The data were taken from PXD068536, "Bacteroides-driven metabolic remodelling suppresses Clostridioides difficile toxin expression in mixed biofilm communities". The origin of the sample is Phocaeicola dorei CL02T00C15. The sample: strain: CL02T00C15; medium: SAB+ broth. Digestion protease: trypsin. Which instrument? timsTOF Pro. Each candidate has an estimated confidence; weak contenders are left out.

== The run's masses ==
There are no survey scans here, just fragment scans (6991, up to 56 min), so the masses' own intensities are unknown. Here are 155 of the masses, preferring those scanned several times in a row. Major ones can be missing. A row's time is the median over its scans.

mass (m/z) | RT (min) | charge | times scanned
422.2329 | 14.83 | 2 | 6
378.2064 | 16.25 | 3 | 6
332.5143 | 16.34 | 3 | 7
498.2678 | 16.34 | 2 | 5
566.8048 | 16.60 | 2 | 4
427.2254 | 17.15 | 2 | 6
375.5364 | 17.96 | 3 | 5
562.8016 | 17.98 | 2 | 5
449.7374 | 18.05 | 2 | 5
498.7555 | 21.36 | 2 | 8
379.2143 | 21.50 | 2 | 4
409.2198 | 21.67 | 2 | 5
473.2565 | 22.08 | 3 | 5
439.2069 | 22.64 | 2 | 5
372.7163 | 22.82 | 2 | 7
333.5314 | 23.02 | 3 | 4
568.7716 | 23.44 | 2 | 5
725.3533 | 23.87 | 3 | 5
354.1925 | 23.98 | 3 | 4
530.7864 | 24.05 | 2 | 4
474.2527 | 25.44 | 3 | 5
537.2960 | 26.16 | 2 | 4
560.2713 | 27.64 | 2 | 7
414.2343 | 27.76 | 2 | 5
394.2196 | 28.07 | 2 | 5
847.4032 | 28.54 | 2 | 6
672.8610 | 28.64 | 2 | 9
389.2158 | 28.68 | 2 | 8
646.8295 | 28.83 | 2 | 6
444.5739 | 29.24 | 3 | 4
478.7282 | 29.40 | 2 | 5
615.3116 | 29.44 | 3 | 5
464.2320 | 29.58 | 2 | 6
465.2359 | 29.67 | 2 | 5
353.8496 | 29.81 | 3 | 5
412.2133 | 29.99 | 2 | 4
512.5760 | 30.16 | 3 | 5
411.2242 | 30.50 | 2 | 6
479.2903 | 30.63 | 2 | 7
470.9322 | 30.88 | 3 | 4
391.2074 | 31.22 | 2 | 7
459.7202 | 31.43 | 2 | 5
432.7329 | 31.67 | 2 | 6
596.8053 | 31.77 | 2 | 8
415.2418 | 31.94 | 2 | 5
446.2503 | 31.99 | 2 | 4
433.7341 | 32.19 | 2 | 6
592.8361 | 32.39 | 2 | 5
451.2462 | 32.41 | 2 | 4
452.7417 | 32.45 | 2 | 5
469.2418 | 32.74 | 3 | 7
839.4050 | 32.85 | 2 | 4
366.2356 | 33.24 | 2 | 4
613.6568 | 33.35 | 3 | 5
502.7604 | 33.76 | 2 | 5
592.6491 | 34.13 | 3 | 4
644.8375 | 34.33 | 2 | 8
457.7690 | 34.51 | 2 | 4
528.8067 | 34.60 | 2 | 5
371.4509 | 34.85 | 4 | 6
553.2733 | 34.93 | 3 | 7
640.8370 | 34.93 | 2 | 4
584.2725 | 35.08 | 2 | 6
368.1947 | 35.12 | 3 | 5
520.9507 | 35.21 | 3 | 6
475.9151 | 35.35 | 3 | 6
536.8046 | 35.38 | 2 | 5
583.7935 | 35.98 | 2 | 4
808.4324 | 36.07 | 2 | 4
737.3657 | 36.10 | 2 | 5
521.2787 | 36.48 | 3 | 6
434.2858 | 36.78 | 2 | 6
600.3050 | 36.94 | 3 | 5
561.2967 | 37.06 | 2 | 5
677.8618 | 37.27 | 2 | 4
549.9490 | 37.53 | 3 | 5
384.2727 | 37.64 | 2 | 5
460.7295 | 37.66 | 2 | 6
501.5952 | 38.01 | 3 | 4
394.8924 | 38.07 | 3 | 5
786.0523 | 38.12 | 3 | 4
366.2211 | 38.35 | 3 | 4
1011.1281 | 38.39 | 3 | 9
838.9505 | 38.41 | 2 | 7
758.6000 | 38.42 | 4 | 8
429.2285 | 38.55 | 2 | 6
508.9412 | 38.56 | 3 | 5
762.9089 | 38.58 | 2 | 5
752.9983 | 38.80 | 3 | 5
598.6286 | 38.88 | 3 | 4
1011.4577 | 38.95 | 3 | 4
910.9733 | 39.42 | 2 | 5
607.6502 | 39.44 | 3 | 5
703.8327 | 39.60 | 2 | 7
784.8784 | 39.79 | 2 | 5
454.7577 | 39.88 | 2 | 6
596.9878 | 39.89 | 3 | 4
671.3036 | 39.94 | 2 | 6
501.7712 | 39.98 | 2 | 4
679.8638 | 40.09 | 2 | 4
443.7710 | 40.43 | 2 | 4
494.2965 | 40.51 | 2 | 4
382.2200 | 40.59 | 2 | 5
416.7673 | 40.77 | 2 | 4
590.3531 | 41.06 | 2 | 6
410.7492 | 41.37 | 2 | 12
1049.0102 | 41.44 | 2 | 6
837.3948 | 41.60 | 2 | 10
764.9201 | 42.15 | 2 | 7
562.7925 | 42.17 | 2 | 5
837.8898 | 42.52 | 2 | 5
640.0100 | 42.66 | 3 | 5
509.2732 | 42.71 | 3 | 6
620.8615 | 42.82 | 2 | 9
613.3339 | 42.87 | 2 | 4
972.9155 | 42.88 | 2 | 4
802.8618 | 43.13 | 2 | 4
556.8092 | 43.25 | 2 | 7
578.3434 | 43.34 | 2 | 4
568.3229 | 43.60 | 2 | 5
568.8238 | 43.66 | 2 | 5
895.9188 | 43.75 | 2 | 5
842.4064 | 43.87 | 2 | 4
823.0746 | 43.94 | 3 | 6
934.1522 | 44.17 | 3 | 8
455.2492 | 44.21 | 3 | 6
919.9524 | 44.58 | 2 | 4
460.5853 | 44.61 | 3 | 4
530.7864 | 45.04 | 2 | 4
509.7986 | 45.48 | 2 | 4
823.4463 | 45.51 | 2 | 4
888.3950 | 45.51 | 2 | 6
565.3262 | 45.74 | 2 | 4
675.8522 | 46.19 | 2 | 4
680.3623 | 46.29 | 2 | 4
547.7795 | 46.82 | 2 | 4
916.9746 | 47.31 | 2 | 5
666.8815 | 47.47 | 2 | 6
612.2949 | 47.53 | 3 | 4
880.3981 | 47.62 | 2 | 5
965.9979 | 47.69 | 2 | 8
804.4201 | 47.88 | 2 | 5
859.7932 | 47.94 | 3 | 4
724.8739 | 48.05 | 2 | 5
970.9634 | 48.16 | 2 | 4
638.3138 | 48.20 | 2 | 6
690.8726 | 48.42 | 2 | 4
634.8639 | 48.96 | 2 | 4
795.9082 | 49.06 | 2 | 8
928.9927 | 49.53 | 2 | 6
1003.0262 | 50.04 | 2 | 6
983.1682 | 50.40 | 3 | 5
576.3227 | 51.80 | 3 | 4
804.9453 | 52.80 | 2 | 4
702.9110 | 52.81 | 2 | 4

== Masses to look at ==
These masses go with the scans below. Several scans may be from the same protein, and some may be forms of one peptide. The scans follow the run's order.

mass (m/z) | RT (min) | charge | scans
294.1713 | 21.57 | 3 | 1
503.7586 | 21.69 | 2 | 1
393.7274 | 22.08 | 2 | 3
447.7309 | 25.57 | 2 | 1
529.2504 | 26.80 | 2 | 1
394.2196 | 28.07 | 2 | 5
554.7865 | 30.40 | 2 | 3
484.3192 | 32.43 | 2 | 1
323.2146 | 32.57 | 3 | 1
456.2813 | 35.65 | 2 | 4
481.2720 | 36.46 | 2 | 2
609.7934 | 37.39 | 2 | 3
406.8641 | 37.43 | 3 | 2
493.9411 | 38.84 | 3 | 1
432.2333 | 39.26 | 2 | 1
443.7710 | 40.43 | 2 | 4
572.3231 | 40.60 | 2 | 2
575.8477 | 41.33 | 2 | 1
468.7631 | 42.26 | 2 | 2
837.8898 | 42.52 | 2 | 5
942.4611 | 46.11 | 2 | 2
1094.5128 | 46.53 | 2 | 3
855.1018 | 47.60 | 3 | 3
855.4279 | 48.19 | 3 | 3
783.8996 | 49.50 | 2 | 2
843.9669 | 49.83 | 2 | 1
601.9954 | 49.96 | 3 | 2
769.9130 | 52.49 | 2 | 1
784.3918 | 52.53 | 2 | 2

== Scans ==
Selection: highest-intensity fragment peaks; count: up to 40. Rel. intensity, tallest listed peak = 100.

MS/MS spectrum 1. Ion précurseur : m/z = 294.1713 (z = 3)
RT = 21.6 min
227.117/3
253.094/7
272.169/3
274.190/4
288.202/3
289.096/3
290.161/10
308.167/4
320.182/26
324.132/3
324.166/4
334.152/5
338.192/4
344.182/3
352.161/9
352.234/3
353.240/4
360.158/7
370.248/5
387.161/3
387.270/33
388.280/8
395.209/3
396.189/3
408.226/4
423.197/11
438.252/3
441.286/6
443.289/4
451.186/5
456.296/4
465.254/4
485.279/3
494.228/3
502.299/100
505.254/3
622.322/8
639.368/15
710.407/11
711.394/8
Ions assigned: 502.299 = y4 | 387.270 = y3 | 320.182 = y5++ | 639.368 = y5 | 710.407 = y6 | 423.197 = internal VAHD | 352.161 = internal HDV | 622.322 = y5-NH3 | 253.094 = internal HD | 370.248 = y3-NH3 | 324.132 = internal AHD | 485.279 = y4-NH3 | 288.202 = y2 | 494.228 = b5
What it could be: {"AVAHDVLR": "99%"}

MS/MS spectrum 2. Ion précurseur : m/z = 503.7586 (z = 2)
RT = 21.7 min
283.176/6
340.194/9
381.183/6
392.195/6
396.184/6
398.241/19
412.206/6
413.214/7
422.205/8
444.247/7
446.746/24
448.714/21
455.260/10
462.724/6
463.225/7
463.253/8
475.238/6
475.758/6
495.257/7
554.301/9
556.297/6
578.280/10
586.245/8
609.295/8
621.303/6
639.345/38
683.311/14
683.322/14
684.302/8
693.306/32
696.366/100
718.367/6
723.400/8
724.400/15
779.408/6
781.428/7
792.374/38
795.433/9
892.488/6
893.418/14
Ions assigned: 792.374 = y8 | 693.306 = y7 | 893.418 = y9 | 578.280 = y6 | 463.253 = y5
What it could be: {"ITVDDTGTGK": "99%"}

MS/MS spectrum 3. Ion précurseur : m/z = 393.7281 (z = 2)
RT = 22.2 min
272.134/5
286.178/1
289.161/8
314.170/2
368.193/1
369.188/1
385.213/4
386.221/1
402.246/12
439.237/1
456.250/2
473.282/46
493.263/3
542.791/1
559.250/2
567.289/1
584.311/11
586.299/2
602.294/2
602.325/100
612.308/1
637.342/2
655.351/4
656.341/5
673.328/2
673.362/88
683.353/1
Ions assigned: 602.325 = y5 | 673.362 = y6 | 473.282 = y4 | 402.246 = y3 | 584.311 = y5-H2O | 289.161 = y2 | 656.341 = y6-NH3 | 272.134 = y2-NH3 | 385.213 = b4 | 655.351 = y6-H2O | 314.170 = b3 | 456.250 = y4-NH3 | 286.178 = a3
What it could be: {"LAEAINR": "99%"}

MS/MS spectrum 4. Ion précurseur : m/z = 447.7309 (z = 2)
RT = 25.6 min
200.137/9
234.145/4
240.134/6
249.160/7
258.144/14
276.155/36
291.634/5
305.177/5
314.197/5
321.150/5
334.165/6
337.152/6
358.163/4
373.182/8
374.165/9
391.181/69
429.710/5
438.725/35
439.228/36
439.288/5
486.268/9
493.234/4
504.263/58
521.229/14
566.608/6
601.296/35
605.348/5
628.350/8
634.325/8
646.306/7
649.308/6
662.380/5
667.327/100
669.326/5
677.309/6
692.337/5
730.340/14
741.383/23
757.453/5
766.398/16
Ions assigned: 667.327 = y5 | 391.181 = y3 | 504.263 = y4 | 439.228 = p-H2O++ isotope | 276.155 = y2 | 438.725 = p-H2O++ | 601.296 = b5-H2O | 766.398 = y6 | 258.144 = y2-H2O | 730.340 = b6-H2O | 374.165 = b3-NH3 | 200.137 = a2 | 486.268 = b4-H2O | 373.182 = b3-H2O | 334.165 = y5++ | 649.308 = y5-H2O
What it could be: {"QVYLDEK": "99%"}

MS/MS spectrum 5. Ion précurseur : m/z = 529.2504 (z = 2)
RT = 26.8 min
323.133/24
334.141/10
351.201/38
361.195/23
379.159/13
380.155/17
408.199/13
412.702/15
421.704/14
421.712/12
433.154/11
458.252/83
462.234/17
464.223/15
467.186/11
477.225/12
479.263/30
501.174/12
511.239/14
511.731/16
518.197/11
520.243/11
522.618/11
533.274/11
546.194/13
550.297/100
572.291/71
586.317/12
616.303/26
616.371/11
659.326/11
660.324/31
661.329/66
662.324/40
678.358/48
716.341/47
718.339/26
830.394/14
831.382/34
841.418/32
Ions assigned: 550.297 = y5 | 661.329 = y6-NH3 | 678.358 = y6 | 351.201 = y3 | 841.418 = y7 | 479.263 = y4 | 462.234 = y4-NH3 | 412.702 = y7-NH3++ | 379.159 = internal SYQ | 520.243 = p-H2O++ | 533.274 = y5-NH3
What it could be: {"ESYQAQFGK": "99%"}
Looks chimeric with: EPNGSNPWR/2 at m/z 528.75, with 361.195 = y2 | 458.252 = y3 | 572.291 = y4 | 659.326 = y5 | 716.341 = y6

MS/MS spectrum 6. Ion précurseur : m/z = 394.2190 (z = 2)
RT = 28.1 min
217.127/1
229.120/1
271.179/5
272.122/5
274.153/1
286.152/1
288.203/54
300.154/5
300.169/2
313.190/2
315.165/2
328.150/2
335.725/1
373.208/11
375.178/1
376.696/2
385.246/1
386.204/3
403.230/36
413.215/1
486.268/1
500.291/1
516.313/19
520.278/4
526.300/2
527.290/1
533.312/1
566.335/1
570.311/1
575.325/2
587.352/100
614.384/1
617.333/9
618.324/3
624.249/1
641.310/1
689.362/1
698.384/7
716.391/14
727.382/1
Ions assigned: 587.352 = y5 | 288.203 = y2 | 403.230 = y3 | 516.313 = y4 | 716.391 = y6 | 698.384 = y6-H2O | 300.154 = internal AID | 271.179 = y2-NH3 | 272.122 = b3 | 386.204 = y3-NH3 | 229.120 = internal ID
What it could be: {"AEAIDIR": "99%"}

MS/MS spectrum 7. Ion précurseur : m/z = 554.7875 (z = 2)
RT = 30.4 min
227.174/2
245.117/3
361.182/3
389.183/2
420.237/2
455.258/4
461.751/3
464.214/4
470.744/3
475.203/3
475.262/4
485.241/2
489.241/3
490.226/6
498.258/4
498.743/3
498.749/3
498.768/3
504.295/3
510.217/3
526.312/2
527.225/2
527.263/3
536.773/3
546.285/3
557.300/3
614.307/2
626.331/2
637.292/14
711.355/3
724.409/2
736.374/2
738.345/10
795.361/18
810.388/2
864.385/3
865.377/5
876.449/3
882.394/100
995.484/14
Ions assigned: 882.394 = y8 | 795.361 = y7 | 995.484 = y9 | 637.292 = y5 | 738.345 = y6 | 490.226 = y4 | 865.377 = y8-NH3 | 864.385 = y8-H2O | 489.241 = y9-H2O++ | 361.182 = y3 | 389.183 = y7-H2O++ | 227.174 = b2
What it could be: {"IISGTFEGER": "99%"}

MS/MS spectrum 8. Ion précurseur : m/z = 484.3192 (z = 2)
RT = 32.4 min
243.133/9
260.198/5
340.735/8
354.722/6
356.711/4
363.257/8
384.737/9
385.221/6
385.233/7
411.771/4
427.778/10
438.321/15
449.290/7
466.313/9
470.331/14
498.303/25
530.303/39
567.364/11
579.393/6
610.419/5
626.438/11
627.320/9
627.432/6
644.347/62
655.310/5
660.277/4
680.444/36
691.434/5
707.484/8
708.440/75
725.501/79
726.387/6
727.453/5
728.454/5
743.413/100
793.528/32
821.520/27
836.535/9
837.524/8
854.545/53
Ions assigned: 725.501 = y6 | 708.440 = b6 | 854.545 = y7 | 680.444 = a6 | 793.528 = a7 | 821.520 = b7 | 498.303 = b4 | 470.331 = y4 | 626.438 = y5 | 427.778 = y7++ | 243.133 = b2 | 836.535 = y7-H2O | 466.313 = internal VRPI | 363.257 = y6++ | 837.524 = y7-NH3 | 385.221 = internal EVR | 354.722 = b6++ | 260.198 = y2
What it could be: {"IEVRPILK": "99%"}

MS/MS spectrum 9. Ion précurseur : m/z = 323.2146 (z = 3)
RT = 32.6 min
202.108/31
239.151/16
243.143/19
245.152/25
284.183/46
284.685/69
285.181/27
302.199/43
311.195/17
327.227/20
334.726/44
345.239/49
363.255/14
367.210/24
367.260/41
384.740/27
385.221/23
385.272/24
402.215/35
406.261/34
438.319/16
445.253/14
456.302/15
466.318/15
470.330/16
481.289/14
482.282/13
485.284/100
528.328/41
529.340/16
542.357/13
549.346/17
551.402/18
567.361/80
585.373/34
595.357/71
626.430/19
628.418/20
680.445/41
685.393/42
Same neutral mass as scan 8, at another charge and at about the same time. Shared peaks include scan 8's y4, y5 and y6++.
Ions assigned: 567.361 = a5 | 595.357 = b5 | 626.430 = y5 | 470.330 = y4 | 363.255 = y6++
What it could be: {"IEVRPILK": "90%"}

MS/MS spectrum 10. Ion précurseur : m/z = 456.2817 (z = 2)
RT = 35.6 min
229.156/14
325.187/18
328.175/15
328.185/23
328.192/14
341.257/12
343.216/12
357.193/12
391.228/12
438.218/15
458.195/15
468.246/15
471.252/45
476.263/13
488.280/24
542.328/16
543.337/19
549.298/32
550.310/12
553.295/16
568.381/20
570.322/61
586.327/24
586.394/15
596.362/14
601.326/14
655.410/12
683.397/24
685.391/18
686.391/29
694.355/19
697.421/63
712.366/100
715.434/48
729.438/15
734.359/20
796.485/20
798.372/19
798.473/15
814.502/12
Ions assigned: 697.421 = b6 | 568.381 = b5 | 796.485 = b7 | 685.391 = y6 | 798.473 = y7 | 391.228 = y7-NH3++
What it could be: {"ILNKVEVP": "99%"}

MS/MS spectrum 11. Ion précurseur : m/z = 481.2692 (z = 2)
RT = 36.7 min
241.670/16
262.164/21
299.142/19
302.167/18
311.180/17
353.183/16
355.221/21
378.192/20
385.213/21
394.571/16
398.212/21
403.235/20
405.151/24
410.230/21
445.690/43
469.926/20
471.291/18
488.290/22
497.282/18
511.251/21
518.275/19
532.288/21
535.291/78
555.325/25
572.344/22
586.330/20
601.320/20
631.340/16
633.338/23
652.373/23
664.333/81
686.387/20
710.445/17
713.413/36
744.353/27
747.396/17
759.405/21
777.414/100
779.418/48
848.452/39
Ions assigned: -
What it could be: none found

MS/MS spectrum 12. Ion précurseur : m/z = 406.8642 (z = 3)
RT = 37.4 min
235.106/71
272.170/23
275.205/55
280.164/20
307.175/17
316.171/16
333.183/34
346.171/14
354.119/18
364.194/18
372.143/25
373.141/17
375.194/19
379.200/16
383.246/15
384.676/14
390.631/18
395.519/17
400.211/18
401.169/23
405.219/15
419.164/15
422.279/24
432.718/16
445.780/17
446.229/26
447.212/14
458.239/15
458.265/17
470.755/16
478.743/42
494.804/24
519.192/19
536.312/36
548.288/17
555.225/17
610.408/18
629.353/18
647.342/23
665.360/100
Ions assigned: 665.360 = y5 | 235.106 = a2 | 275.205 = y2 | 478.743 = y8++ | 536.312 = y4 | 333.183 = y5++ | 422.279 = y3 | 647.342 = y5-H2O
What it could be: {"DFGSFENFKK": "99%"}

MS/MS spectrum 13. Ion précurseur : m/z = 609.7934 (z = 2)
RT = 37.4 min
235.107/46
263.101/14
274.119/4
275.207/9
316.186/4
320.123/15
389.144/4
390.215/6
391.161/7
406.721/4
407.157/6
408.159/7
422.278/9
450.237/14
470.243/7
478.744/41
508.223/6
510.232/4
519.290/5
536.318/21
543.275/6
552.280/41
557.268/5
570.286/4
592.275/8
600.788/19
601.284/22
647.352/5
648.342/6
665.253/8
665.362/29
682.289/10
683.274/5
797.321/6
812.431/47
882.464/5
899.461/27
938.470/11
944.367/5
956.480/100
The same neutral mass as scan 12, in a different charge state and at about the same time. The peaks in common include scan 12's y2, y3, y4, y5 and y8++.
Ions assigned: 956.480 = y8 | 812.431 = y6 | 235.107 = a2 | 552.280 = y9++ | 478.744 = y8++ | 665.362 = y5 | 899.461 = y7 | 601.284 = p-NH3++ | 536.318 = y4 | 600.788 = p-H2O++ | 320.123 = b3 | 263.101 = b2 | 450.237 = y7++ | 938.470 = y8-H2O | 275.207 = y2 | 422.278 = y3 | 665.253 = b6-H2O | 391.161 = internal FEN | 407.157 = b4 | 797.321 = b7 | 543.275 = y9-H2O++ | 648.342 = y5-NH3 | 390.215 = internal NFK | 647.352 = y5-H2O | 519.290 = y4-NH3 | 683.274 = b6 | 944.367 = b8 | 406.721 = y6++ | 389.144 = b4-H2O
What it could be: {"DFGSFENFKK": "99%"}

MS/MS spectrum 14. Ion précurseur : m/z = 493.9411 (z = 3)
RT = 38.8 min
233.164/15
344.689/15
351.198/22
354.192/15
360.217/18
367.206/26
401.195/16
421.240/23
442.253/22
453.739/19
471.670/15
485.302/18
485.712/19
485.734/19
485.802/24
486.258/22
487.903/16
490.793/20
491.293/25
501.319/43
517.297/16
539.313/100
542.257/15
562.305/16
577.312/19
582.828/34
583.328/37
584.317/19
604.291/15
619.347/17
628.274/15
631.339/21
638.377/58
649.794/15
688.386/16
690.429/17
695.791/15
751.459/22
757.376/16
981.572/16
Ions assigned: 539.313 = y11++ | 638.377 = y6 | 501.319 = y5 | 583.328 = y12++ isotope | 582.828 = y12++ | 421.240 = y13+++ | 751.459 = y7 | 490.793 = y10++ | 577.312 = internal PTGALH
What it could be: {"FAPSPTGALHIGGVR": "90%"}

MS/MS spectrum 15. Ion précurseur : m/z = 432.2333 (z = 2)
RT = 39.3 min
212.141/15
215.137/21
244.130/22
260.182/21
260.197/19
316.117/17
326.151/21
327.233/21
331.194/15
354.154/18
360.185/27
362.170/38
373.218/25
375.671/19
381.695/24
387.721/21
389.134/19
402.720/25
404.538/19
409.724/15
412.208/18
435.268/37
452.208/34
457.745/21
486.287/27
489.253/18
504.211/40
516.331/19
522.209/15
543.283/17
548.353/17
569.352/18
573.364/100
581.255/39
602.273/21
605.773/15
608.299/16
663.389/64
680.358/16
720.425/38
Ions assigned: 663.389 = y5 | 435.268 = y3 | 548.353 = y4 | 316.117 = b3
What it could be: {"AEDLFLR": "85%", "anything else": "15%"}

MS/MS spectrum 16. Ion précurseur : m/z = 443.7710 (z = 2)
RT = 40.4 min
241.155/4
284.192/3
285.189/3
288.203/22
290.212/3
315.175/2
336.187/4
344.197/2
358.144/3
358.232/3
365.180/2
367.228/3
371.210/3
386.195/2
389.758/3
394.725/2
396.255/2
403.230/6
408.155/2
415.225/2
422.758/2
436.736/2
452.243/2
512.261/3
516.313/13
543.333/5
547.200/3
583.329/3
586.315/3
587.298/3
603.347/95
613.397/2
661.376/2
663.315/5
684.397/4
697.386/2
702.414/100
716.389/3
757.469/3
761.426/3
Ions assigned: 702.414 = y6 | 603.347 = y5 | 288.203 = y2 | 516.313 = y4 | 403.230 = y3 | 684.397 = y6-H2O | 586.315 = y5-NH3
What it could be: {"AIVSIDIR": "99%"}

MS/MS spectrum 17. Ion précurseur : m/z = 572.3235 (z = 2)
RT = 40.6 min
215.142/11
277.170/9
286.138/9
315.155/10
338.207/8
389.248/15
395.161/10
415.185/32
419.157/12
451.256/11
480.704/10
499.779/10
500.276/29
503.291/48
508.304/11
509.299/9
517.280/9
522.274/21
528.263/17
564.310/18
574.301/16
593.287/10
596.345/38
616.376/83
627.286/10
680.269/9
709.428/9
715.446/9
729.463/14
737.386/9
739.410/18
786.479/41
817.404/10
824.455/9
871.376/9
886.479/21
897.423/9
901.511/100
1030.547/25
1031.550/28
Ions assigned: 901.511 = y8 | 616.376 = y5 | 503.291 = y4 | 786.479 = y7 | 415.185 = b4 | 1031.550 = y9 isotope | 1030.547 = y9 | 528.263 = b5 | 389.248 = y3 | 729.463 = y6 | 451.256 = y8++ | 737.386 = b7-H2O | 286.138 = internal DGI
What it could be: {"LEDGIINITR": "99%"}

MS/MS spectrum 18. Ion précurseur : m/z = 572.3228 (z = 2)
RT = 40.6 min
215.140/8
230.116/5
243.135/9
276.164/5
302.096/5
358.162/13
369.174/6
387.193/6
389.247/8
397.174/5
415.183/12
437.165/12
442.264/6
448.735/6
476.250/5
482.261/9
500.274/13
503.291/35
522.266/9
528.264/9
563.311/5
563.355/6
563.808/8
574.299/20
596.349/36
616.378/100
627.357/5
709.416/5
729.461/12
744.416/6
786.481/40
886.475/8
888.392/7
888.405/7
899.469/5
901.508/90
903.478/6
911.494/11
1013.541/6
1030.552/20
The same precursor as scan 17 and at about the same time. Recurring here: scan 17's b5, y3, y4, y5, y6, y7, y8 and y9.
Ions assigned: 616.378 = y5 | 901.508 = y8 | 786.481 = y7 | 503.291 = y4 | 1030.552 = y9 | 358.162 = b3 | 500.274 = a5 | 415.183 = b4 | 729.461 = y6 | 243.135 = b2 | 528.264 = b5 | 563.808 = p-NH3++ | 215.140 = a2 | 389.247 = y3 | 442.264 = internal INIT | 1013.541 = y9-NH3 | 276.164 = y2 | 397.174 = b4-H2O | 563.311 = p-H2O++ | 302.096 = internal EDG
What it could be: {"LEDGIINITR": "99%"}

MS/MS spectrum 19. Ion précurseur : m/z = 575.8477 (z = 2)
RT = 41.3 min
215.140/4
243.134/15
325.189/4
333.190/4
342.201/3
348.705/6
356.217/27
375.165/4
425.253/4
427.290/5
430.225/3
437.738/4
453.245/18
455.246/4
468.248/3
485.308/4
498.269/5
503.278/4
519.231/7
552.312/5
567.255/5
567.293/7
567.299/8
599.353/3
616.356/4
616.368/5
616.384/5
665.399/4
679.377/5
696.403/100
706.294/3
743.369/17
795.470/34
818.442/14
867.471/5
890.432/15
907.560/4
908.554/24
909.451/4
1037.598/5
Ions assigned: 696.403 = y6 | 356.217 = internal LEI | 348.705 = y6++ | 679.377 = y6-NH3 | 342.201 = b3
What it could be: {"VLEIKIHNGK": "60%", "anything else": "40%"}

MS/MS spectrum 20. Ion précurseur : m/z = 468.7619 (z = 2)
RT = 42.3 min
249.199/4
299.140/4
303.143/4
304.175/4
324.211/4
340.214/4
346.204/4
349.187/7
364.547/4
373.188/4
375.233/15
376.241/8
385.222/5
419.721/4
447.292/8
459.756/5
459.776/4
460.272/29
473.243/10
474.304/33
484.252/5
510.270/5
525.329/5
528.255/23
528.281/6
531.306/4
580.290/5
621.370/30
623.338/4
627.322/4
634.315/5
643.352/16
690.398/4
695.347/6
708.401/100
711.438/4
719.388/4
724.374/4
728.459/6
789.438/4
Ions assigned: 708.401 = y6 | 474.304 = y4 | 621.370 = y5 | 375.233 = y3 | 459.756 = p-H2O++ | 690.398 = y6-H2O
What it could be: {"DLSFVTVR": "98%"}

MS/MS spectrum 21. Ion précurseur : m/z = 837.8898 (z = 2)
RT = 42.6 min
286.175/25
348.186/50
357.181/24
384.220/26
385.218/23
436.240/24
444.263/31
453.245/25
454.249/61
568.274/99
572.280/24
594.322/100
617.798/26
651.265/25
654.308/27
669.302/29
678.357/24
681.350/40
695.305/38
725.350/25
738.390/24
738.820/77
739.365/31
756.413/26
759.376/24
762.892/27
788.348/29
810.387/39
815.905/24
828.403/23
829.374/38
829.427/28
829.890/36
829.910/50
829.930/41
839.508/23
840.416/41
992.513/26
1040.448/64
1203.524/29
Ions assigned: -
What it could be: no peptide assigned

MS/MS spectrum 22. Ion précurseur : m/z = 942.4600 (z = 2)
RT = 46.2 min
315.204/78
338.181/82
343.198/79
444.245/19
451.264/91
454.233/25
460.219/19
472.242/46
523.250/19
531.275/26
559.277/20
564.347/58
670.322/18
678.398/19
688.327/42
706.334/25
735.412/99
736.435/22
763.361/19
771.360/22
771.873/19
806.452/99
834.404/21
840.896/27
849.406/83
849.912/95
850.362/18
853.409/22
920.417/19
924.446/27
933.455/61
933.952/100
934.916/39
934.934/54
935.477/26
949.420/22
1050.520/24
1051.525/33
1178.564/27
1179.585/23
Ions assigned: 933.952 = p-NH3++ | 806.452 = y7 | 735.412 = y6 | 849.912 = y15++ isotope | 451.264 = y3 | 849.406 = y15++ | 338.181 = y2 | 343.198 = b4 | 315.204 = a4 | 933.455 = p-H2O++ | 564.347 = y4 | 472.242 = b5 | 688.327 = b7-H2O | 1178.564 = y10 | 840.896 = y15-NH3++ | 935.477 = y8 | 531.275 = a6 | 706.334 = b7 | 454.233 = b5-H2O | 1050.520 = y9 | 771.360 = y13++ | 949.420 = b9 | 834.404 = b8 | 559.277 = b6 | 444.245 = a5 | 678.398 = y5
What it could be: {"SVGVESFQDEAGNIIYR": "99%"}

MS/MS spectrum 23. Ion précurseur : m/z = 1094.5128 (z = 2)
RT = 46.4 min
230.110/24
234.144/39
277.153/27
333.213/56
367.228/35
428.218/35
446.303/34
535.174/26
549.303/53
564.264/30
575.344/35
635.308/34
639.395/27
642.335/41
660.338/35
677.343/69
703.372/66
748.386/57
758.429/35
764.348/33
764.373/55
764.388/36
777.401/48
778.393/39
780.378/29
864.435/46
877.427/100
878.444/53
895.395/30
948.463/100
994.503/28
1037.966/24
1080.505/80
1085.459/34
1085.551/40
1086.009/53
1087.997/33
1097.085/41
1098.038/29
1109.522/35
Ions assigned: 877.427 = b8 | 948.463 = b9 | 677.343 = b6 | 748.386 = b7 | 333.213 = y3 | 1086.009 = p-NH3++ | 777.401 = y7 | 864.435 = y8 | 234.144 = y2 | 367.228 = b4-H2O | 1109.522 = y10 | 575.344 = y5 | 446.303 = y4 | 1037.966 = y19++
What it could be: {"IGLTYEAEAMNMSSDEIVSK": "99%"}

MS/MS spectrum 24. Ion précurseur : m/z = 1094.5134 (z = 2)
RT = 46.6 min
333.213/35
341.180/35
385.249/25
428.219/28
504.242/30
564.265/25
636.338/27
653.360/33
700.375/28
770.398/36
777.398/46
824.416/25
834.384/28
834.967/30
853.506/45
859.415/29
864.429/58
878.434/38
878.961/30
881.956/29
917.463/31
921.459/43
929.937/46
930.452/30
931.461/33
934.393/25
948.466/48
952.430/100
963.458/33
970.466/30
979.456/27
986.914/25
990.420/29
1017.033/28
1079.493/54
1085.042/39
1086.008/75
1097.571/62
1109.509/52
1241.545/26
The same precursor as scan 23 and at about the same time. Recurring here: scan 23's b9, y3, y7, y8 and y10.
Ions assigned: 864.429 = y8 | 1109.509 = y10 | 948.466 = b9 | 777.398 = y7 | 333.213 = y3 | 931.461 = b9-H2O isotope | 930.452 = b9-H2O | 859.415 = b8-H2O
What it could be: {"IGLTYEAEAMNMSSDEIVSK": "90%"}

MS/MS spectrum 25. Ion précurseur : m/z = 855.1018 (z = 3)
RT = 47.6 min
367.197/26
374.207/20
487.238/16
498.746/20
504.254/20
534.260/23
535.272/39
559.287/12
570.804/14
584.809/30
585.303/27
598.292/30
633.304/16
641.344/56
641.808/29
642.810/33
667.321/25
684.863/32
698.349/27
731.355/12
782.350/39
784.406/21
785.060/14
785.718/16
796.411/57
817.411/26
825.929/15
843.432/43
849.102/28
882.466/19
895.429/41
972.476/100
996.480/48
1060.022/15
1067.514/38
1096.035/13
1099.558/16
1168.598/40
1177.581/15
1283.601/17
Ions assigned: 972.476 = b9 | 796.411 = y14++ | 996.480 = y8 | 843.432 = b8 | 895.429 = y7 | 1168.598 = b11 | 782.350 = y6 | 1067.514 = y9 | 598.292 = y10++ | 641.808 = y11++ | 849.102 = p-H2O+++ | 698.349 = y12++ | 367.197 = y3 | 667.321 = y5 | 534.260 = y9++ | 498.746 = y8++ | 504.254 = y4 | 374.207 = b3 | 1060.022 = y19++ | 559.287 = b5
What it could be: {"LPYANNGLEPVISQATIDYHYGK": "90%", "PLYANNGLEPVISQATIDYHYGK": "10%"}

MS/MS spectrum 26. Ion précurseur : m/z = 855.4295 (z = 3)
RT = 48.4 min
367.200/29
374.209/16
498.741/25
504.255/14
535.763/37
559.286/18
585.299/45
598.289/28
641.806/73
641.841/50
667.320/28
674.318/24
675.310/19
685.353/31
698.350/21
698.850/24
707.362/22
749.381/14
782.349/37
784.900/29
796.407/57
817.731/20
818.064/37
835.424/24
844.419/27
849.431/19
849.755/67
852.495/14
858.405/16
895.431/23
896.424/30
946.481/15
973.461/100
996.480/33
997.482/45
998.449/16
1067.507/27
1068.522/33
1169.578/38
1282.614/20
Relative to scan 25, this peptide measures about 0.98 Da heavier. The peaks in common include scan 25's y7, y8, y8++, y9, y10++, y11++, y12++ and y14++. Moved by the same mass: scan 25's b8 to 844.419, b9 to 973.461, b11 to 1169.578.
Ions assigned: 973.461 = b9 | 641.806 = y11++ | 849.755 = p-NH3+++ | 796.407 = y14++ | 1169.578 = b11 | 782.349 = y6 | 818.064 = y22+++ isotope | 996.480 = y8 | 367.200 = y3 | 598.289 = y10++ | 667.320 = y5 | 1067.507 = y9 | 844.419 = b8 | 498.741 = y8++ | 674.318 = b6 | 698.850 = y12++ isotope | 895.431 = y7 | 698.350 = y12++ | 1282.614 = y11 | 817.731 = y22+++ | 849.431 = p-H2O+++ | 559.286 = b5 | 374.209 = b3 | 504.255 = y4
What it could be: {"LPYANN(deam)GLEPVISQATIDYHYGK": "65%", "PLYANN(deam)GLEPVISQATIDYHYGK": "25%"}

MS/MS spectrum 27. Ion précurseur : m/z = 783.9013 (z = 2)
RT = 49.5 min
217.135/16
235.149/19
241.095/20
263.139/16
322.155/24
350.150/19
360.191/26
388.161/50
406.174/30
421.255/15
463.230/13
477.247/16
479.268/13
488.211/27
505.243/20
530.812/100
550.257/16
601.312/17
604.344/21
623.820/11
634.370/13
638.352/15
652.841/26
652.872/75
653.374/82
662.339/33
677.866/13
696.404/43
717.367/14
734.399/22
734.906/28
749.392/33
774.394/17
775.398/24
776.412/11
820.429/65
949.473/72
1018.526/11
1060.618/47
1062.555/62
Ions assigned: 949.473 = y8 | 820.429 = y7 | 1062.555 = y9 | 388.161 = b4-H2O | 749.392 = y6 | 406.174 = b4 | 488.211 = b5-NH3 | 241.095 = b3-H2O | 505.243 = b5 | 477.247 = a5 | 421.255 = y3 | 634.370 = y5
What it could be: {"NGSFVLEADNVVFR": "99%"}

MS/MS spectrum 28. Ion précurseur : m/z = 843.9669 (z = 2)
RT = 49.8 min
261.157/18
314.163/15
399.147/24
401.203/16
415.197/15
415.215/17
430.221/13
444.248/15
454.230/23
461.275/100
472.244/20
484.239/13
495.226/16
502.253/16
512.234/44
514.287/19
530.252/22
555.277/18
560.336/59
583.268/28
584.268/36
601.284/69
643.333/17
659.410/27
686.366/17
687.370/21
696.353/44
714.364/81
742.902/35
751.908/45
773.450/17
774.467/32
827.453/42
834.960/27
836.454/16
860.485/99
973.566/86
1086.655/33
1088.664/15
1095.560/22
Ions assigned: 461.275 = y4 | 860.485 = y8 | 973.566 = y9 | 714.364 = b7 | 601.284 = b6 | 560.336 = y5 | 751.908 = y14++ | 696.353 = b7-H2O | 827.453 = b8 | 742.902 = y14-H2O++ | 1086.655 = y10 | 583.268 = b6-H2O | 834.960 = p-H2O++ | 659.410 = y6 | 454.230 = b5-H2O | 472.244 = b5 | 261.157 = y2 | 773.450 = y7 | 401.203 = internal IEGT | 444.248 = y4-NH3
What it could be: {"AIEGTEILSNVVSLNK": "99%"}

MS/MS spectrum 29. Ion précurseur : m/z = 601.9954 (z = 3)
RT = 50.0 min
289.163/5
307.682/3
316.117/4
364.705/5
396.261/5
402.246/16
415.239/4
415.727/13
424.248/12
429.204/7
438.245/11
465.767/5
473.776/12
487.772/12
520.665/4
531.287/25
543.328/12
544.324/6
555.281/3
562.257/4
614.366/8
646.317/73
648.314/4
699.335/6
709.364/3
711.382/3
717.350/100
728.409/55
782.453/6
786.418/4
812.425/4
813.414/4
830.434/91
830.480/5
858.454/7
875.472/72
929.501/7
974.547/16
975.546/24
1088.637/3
Ions assigned: 717.350 = y6 | 830.434 = y7 | 646.317 = y5 | 875.472 = b8 | 728.409 = b7 | 531.287 = y4 | 974.547 = b9 | 402.246 = y3 | 415.727 = y7++ | 543.328 = b5 | 487.772 = b9++ | 438.245 = b8++ | 614.366 = b6 | 929.501 = y8 | 858.454 = b8-NH3 | 699.335 = y6-H2O | 544.324 = b10++ | 396.261 = b4 | 289.163 = y2 | 364.705 = b7++ | 813.414 = y7-NH3 | 812.425 = y7-H2O | 307.682 = b6++ | 711.382 = b7-NH3
What it could be: {"KGPIFANFVLADEINR": "99%"}

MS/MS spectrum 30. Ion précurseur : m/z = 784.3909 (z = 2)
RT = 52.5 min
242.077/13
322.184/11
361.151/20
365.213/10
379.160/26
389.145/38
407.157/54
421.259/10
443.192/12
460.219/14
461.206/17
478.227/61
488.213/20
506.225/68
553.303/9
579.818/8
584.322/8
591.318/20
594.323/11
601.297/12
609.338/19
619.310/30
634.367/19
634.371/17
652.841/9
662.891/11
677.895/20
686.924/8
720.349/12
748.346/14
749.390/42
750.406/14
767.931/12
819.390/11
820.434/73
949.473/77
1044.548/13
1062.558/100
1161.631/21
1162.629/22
Against scan 27, the neutral mass is about 0.98 Da heavier. Recurring here: scan 27's y3, y5, y6, y7, y8 and y9. Shifted by that mass: scan 27's b4 to 407.157, b5 to 506.225.
Ions assigned: 1062.558 = y9 | 949.473 = y8 | 820.434 = y7 | 506.225 = b5 | 478.227 = a5 | 407.157 = b4 | 749.390 = y6 | 389.145 = b4-H2O | 619.310 = b6 | 379.160 = a4 | 1162.629 = y10 isotope | 1161.631 = y10 | 591.318 = a6 | 488.213 = b5-H2O | 634.367 = y5 | 748.346 = b7 | 1044.548 = y9-H2O | 242.077 = b3-H2O | 601.297 = b6-H2O | 819.390 = b8 | 322.184 = y2 | 421.259 = y3
What it could be: {"N(deam)GSFVLEADNVVFR": "99%"}

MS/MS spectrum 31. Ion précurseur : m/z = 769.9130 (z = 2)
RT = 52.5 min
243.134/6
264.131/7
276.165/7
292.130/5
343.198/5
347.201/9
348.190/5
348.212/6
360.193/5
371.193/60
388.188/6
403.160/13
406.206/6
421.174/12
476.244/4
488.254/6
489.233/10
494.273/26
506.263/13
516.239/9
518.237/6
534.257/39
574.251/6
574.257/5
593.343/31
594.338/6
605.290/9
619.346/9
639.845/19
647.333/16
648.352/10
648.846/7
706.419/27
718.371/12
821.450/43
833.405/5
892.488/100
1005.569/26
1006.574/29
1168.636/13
Ions assigned: 892.488 = y8 | 371.193 = b3 | 821.450 = y7 | 534.257 = b4 | 593.343 = y5 | 1006.574 = y9 isotope | 706.419 = y6 | 1005.569 = y9 | 494.273 = y4 | 639.845 = y11-H2O++ | 647.333 = b5 | 506.263 = a4 | 1168.636 = y10 | 403.160 = internal EQY-H2O | 421.174 = internal EQY | 718.371 = b6 | 619.346 = a5 | 347.201 = y3 | 516.239 = b4-H2O | 648.846 = y11++ | 276.165 = y2 | 243.134 = b2 | 348.190 = internal YIA | 343.198 = a3 | 833.405 = b7 | 292.130 = internal QY
What it could be: {"IEQYIADIVFATR": "99%"}

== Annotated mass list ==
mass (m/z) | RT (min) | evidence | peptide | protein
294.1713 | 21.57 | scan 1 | AVAHDVLR | AAA domain-containing protein (A0A076IS36)
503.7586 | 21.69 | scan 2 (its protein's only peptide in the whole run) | ITVDDTGTGK | Pyruvate ferredoxin oxidoreductase (A0AB35C6Y7) (rests on one peptide)
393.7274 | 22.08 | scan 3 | LAEAINR | Superoxide dismutase (A0A5M5ZWD9)
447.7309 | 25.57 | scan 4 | QVYLDEK | AAA domain-containing protein (A0A076IS36)
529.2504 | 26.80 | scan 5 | ESYQAQFGK | Cytosol non-specific dipeptidase (A0AA95HWH5)
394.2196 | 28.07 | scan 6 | AEAIDIR | AAA domain-containing protein (A0A076IS36)
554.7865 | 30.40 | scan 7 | IISGTFEGER | Uncharacterized protein (A0A076IMU6)
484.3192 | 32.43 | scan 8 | IEVRPILK | AAA domain-containing protein (A0A076IS36)
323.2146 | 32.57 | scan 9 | IEVRPILK | AAA domain-containing protein (A0A076IS36)
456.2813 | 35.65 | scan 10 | ILNKVEVP | AAA domain-containing protein (A0A076IS36)
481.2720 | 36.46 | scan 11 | unassigned | -
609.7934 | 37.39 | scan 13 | DFGSFENFKK | Superoxide dismutase (A0A5M5ZWD9)
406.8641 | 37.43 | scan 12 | DFGSFENFKK | Superoxide dismutase (A0A5M5ZWD9)
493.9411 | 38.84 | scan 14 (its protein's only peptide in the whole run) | FAPSPTGALHIGGVR | gltX (rests on one peptide)
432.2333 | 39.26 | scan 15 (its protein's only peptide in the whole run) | AEDLFLR | histidine kinase (A0AA37KJ04) (rests on one peptide)
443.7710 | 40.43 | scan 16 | AIVSIDIR | Uncharacterized protein (A0A076IMU6)
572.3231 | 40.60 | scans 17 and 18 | LEDGIINITR | Uncharacterized protein (A0A076IMU6)
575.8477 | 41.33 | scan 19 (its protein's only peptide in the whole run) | VLEIKIHNGK (uncertain) | Reverse transcriptase domain-containing protein (A0AA95KXA8), if the peptide is right (rests on one peptide)
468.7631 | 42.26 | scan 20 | DLSFVTVR | Beta-galactosidase (A0AA37KMN6)
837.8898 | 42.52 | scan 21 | unassigned | -
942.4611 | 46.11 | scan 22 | SVGVESFQDEAGNIIYR | Cytosol non-specific dipeptidase (A0AA95HWH5)
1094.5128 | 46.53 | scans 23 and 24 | IGLTYEAEAMNMSSDEIVSK | AAA domain-containing protein (A0A076IS36)
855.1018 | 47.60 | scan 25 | LPYANNGLEPVISQATIDYHYGK | Superoxide dismutase (A0A5M5ZWD9)
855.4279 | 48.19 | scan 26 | LPYANN(deam)GLEPVISQATIDYHYGK (uncertain) | Superoxide dismutase (A0A5M5ZWD9), if the peptide is right
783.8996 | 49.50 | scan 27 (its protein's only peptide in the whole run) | NGSFVLEADNVVFR | DUF4251 domain-containing protein (A0A076INL3) (rests on one peptide)
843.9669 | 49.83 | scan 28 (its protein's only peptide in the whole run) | AIEGTEILSNVVSLNK | SusF/SusE family outer membrane protein (A0AAE4S1Q5) (rests on one peptide)
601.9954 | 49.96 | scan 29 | KGPIFANFVLADEINR | AAA domain-containing protein (A0A076IS36)
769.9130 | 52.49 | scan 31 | IEQYIADIVFATR | AAA domain-containing protein (A0A076IS36)
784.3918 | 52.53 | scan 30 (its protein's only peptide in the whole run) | N(deam)GSFVLEADNVVFR | DUF4251 domain-containing protein (A0A076INL3) (rests on one peptide)

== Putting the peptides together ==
- Scans 1, 4, 6, 8, 9, 10, 23, 24, 29 and 31: 8 peptides of AAA domain-containing protein (CE91St7_36950, A0A076IS36). These scans cover residues 2-8, 108-123, 206-213, 226-245, 294-301 and 304-331 of its 331 residues.
- Scans 3, 12, 13 and 25: 3 peptides of Superoxide dismutase (F2Y61_13745, A0A5M5ZWD9). These scans cover residues 20-42 and 107-123 of its 205 residues. Scan 26 may belong here too.
- Scans 5 and 22: 2 peptides of Cytosol non-specific dipeptidase (QNN11_06165, A0AA95HWH5). These scans cover residues 42-58 and 413-421 of its 486 residues.
- Scans 7, 16, 17 and 18: 3 peptides of Uncharacterized protein (CE91St7_15300, A0A076IMU6). These scans cover residues 73-80, 130-139 and 146-155 of its 165 residues.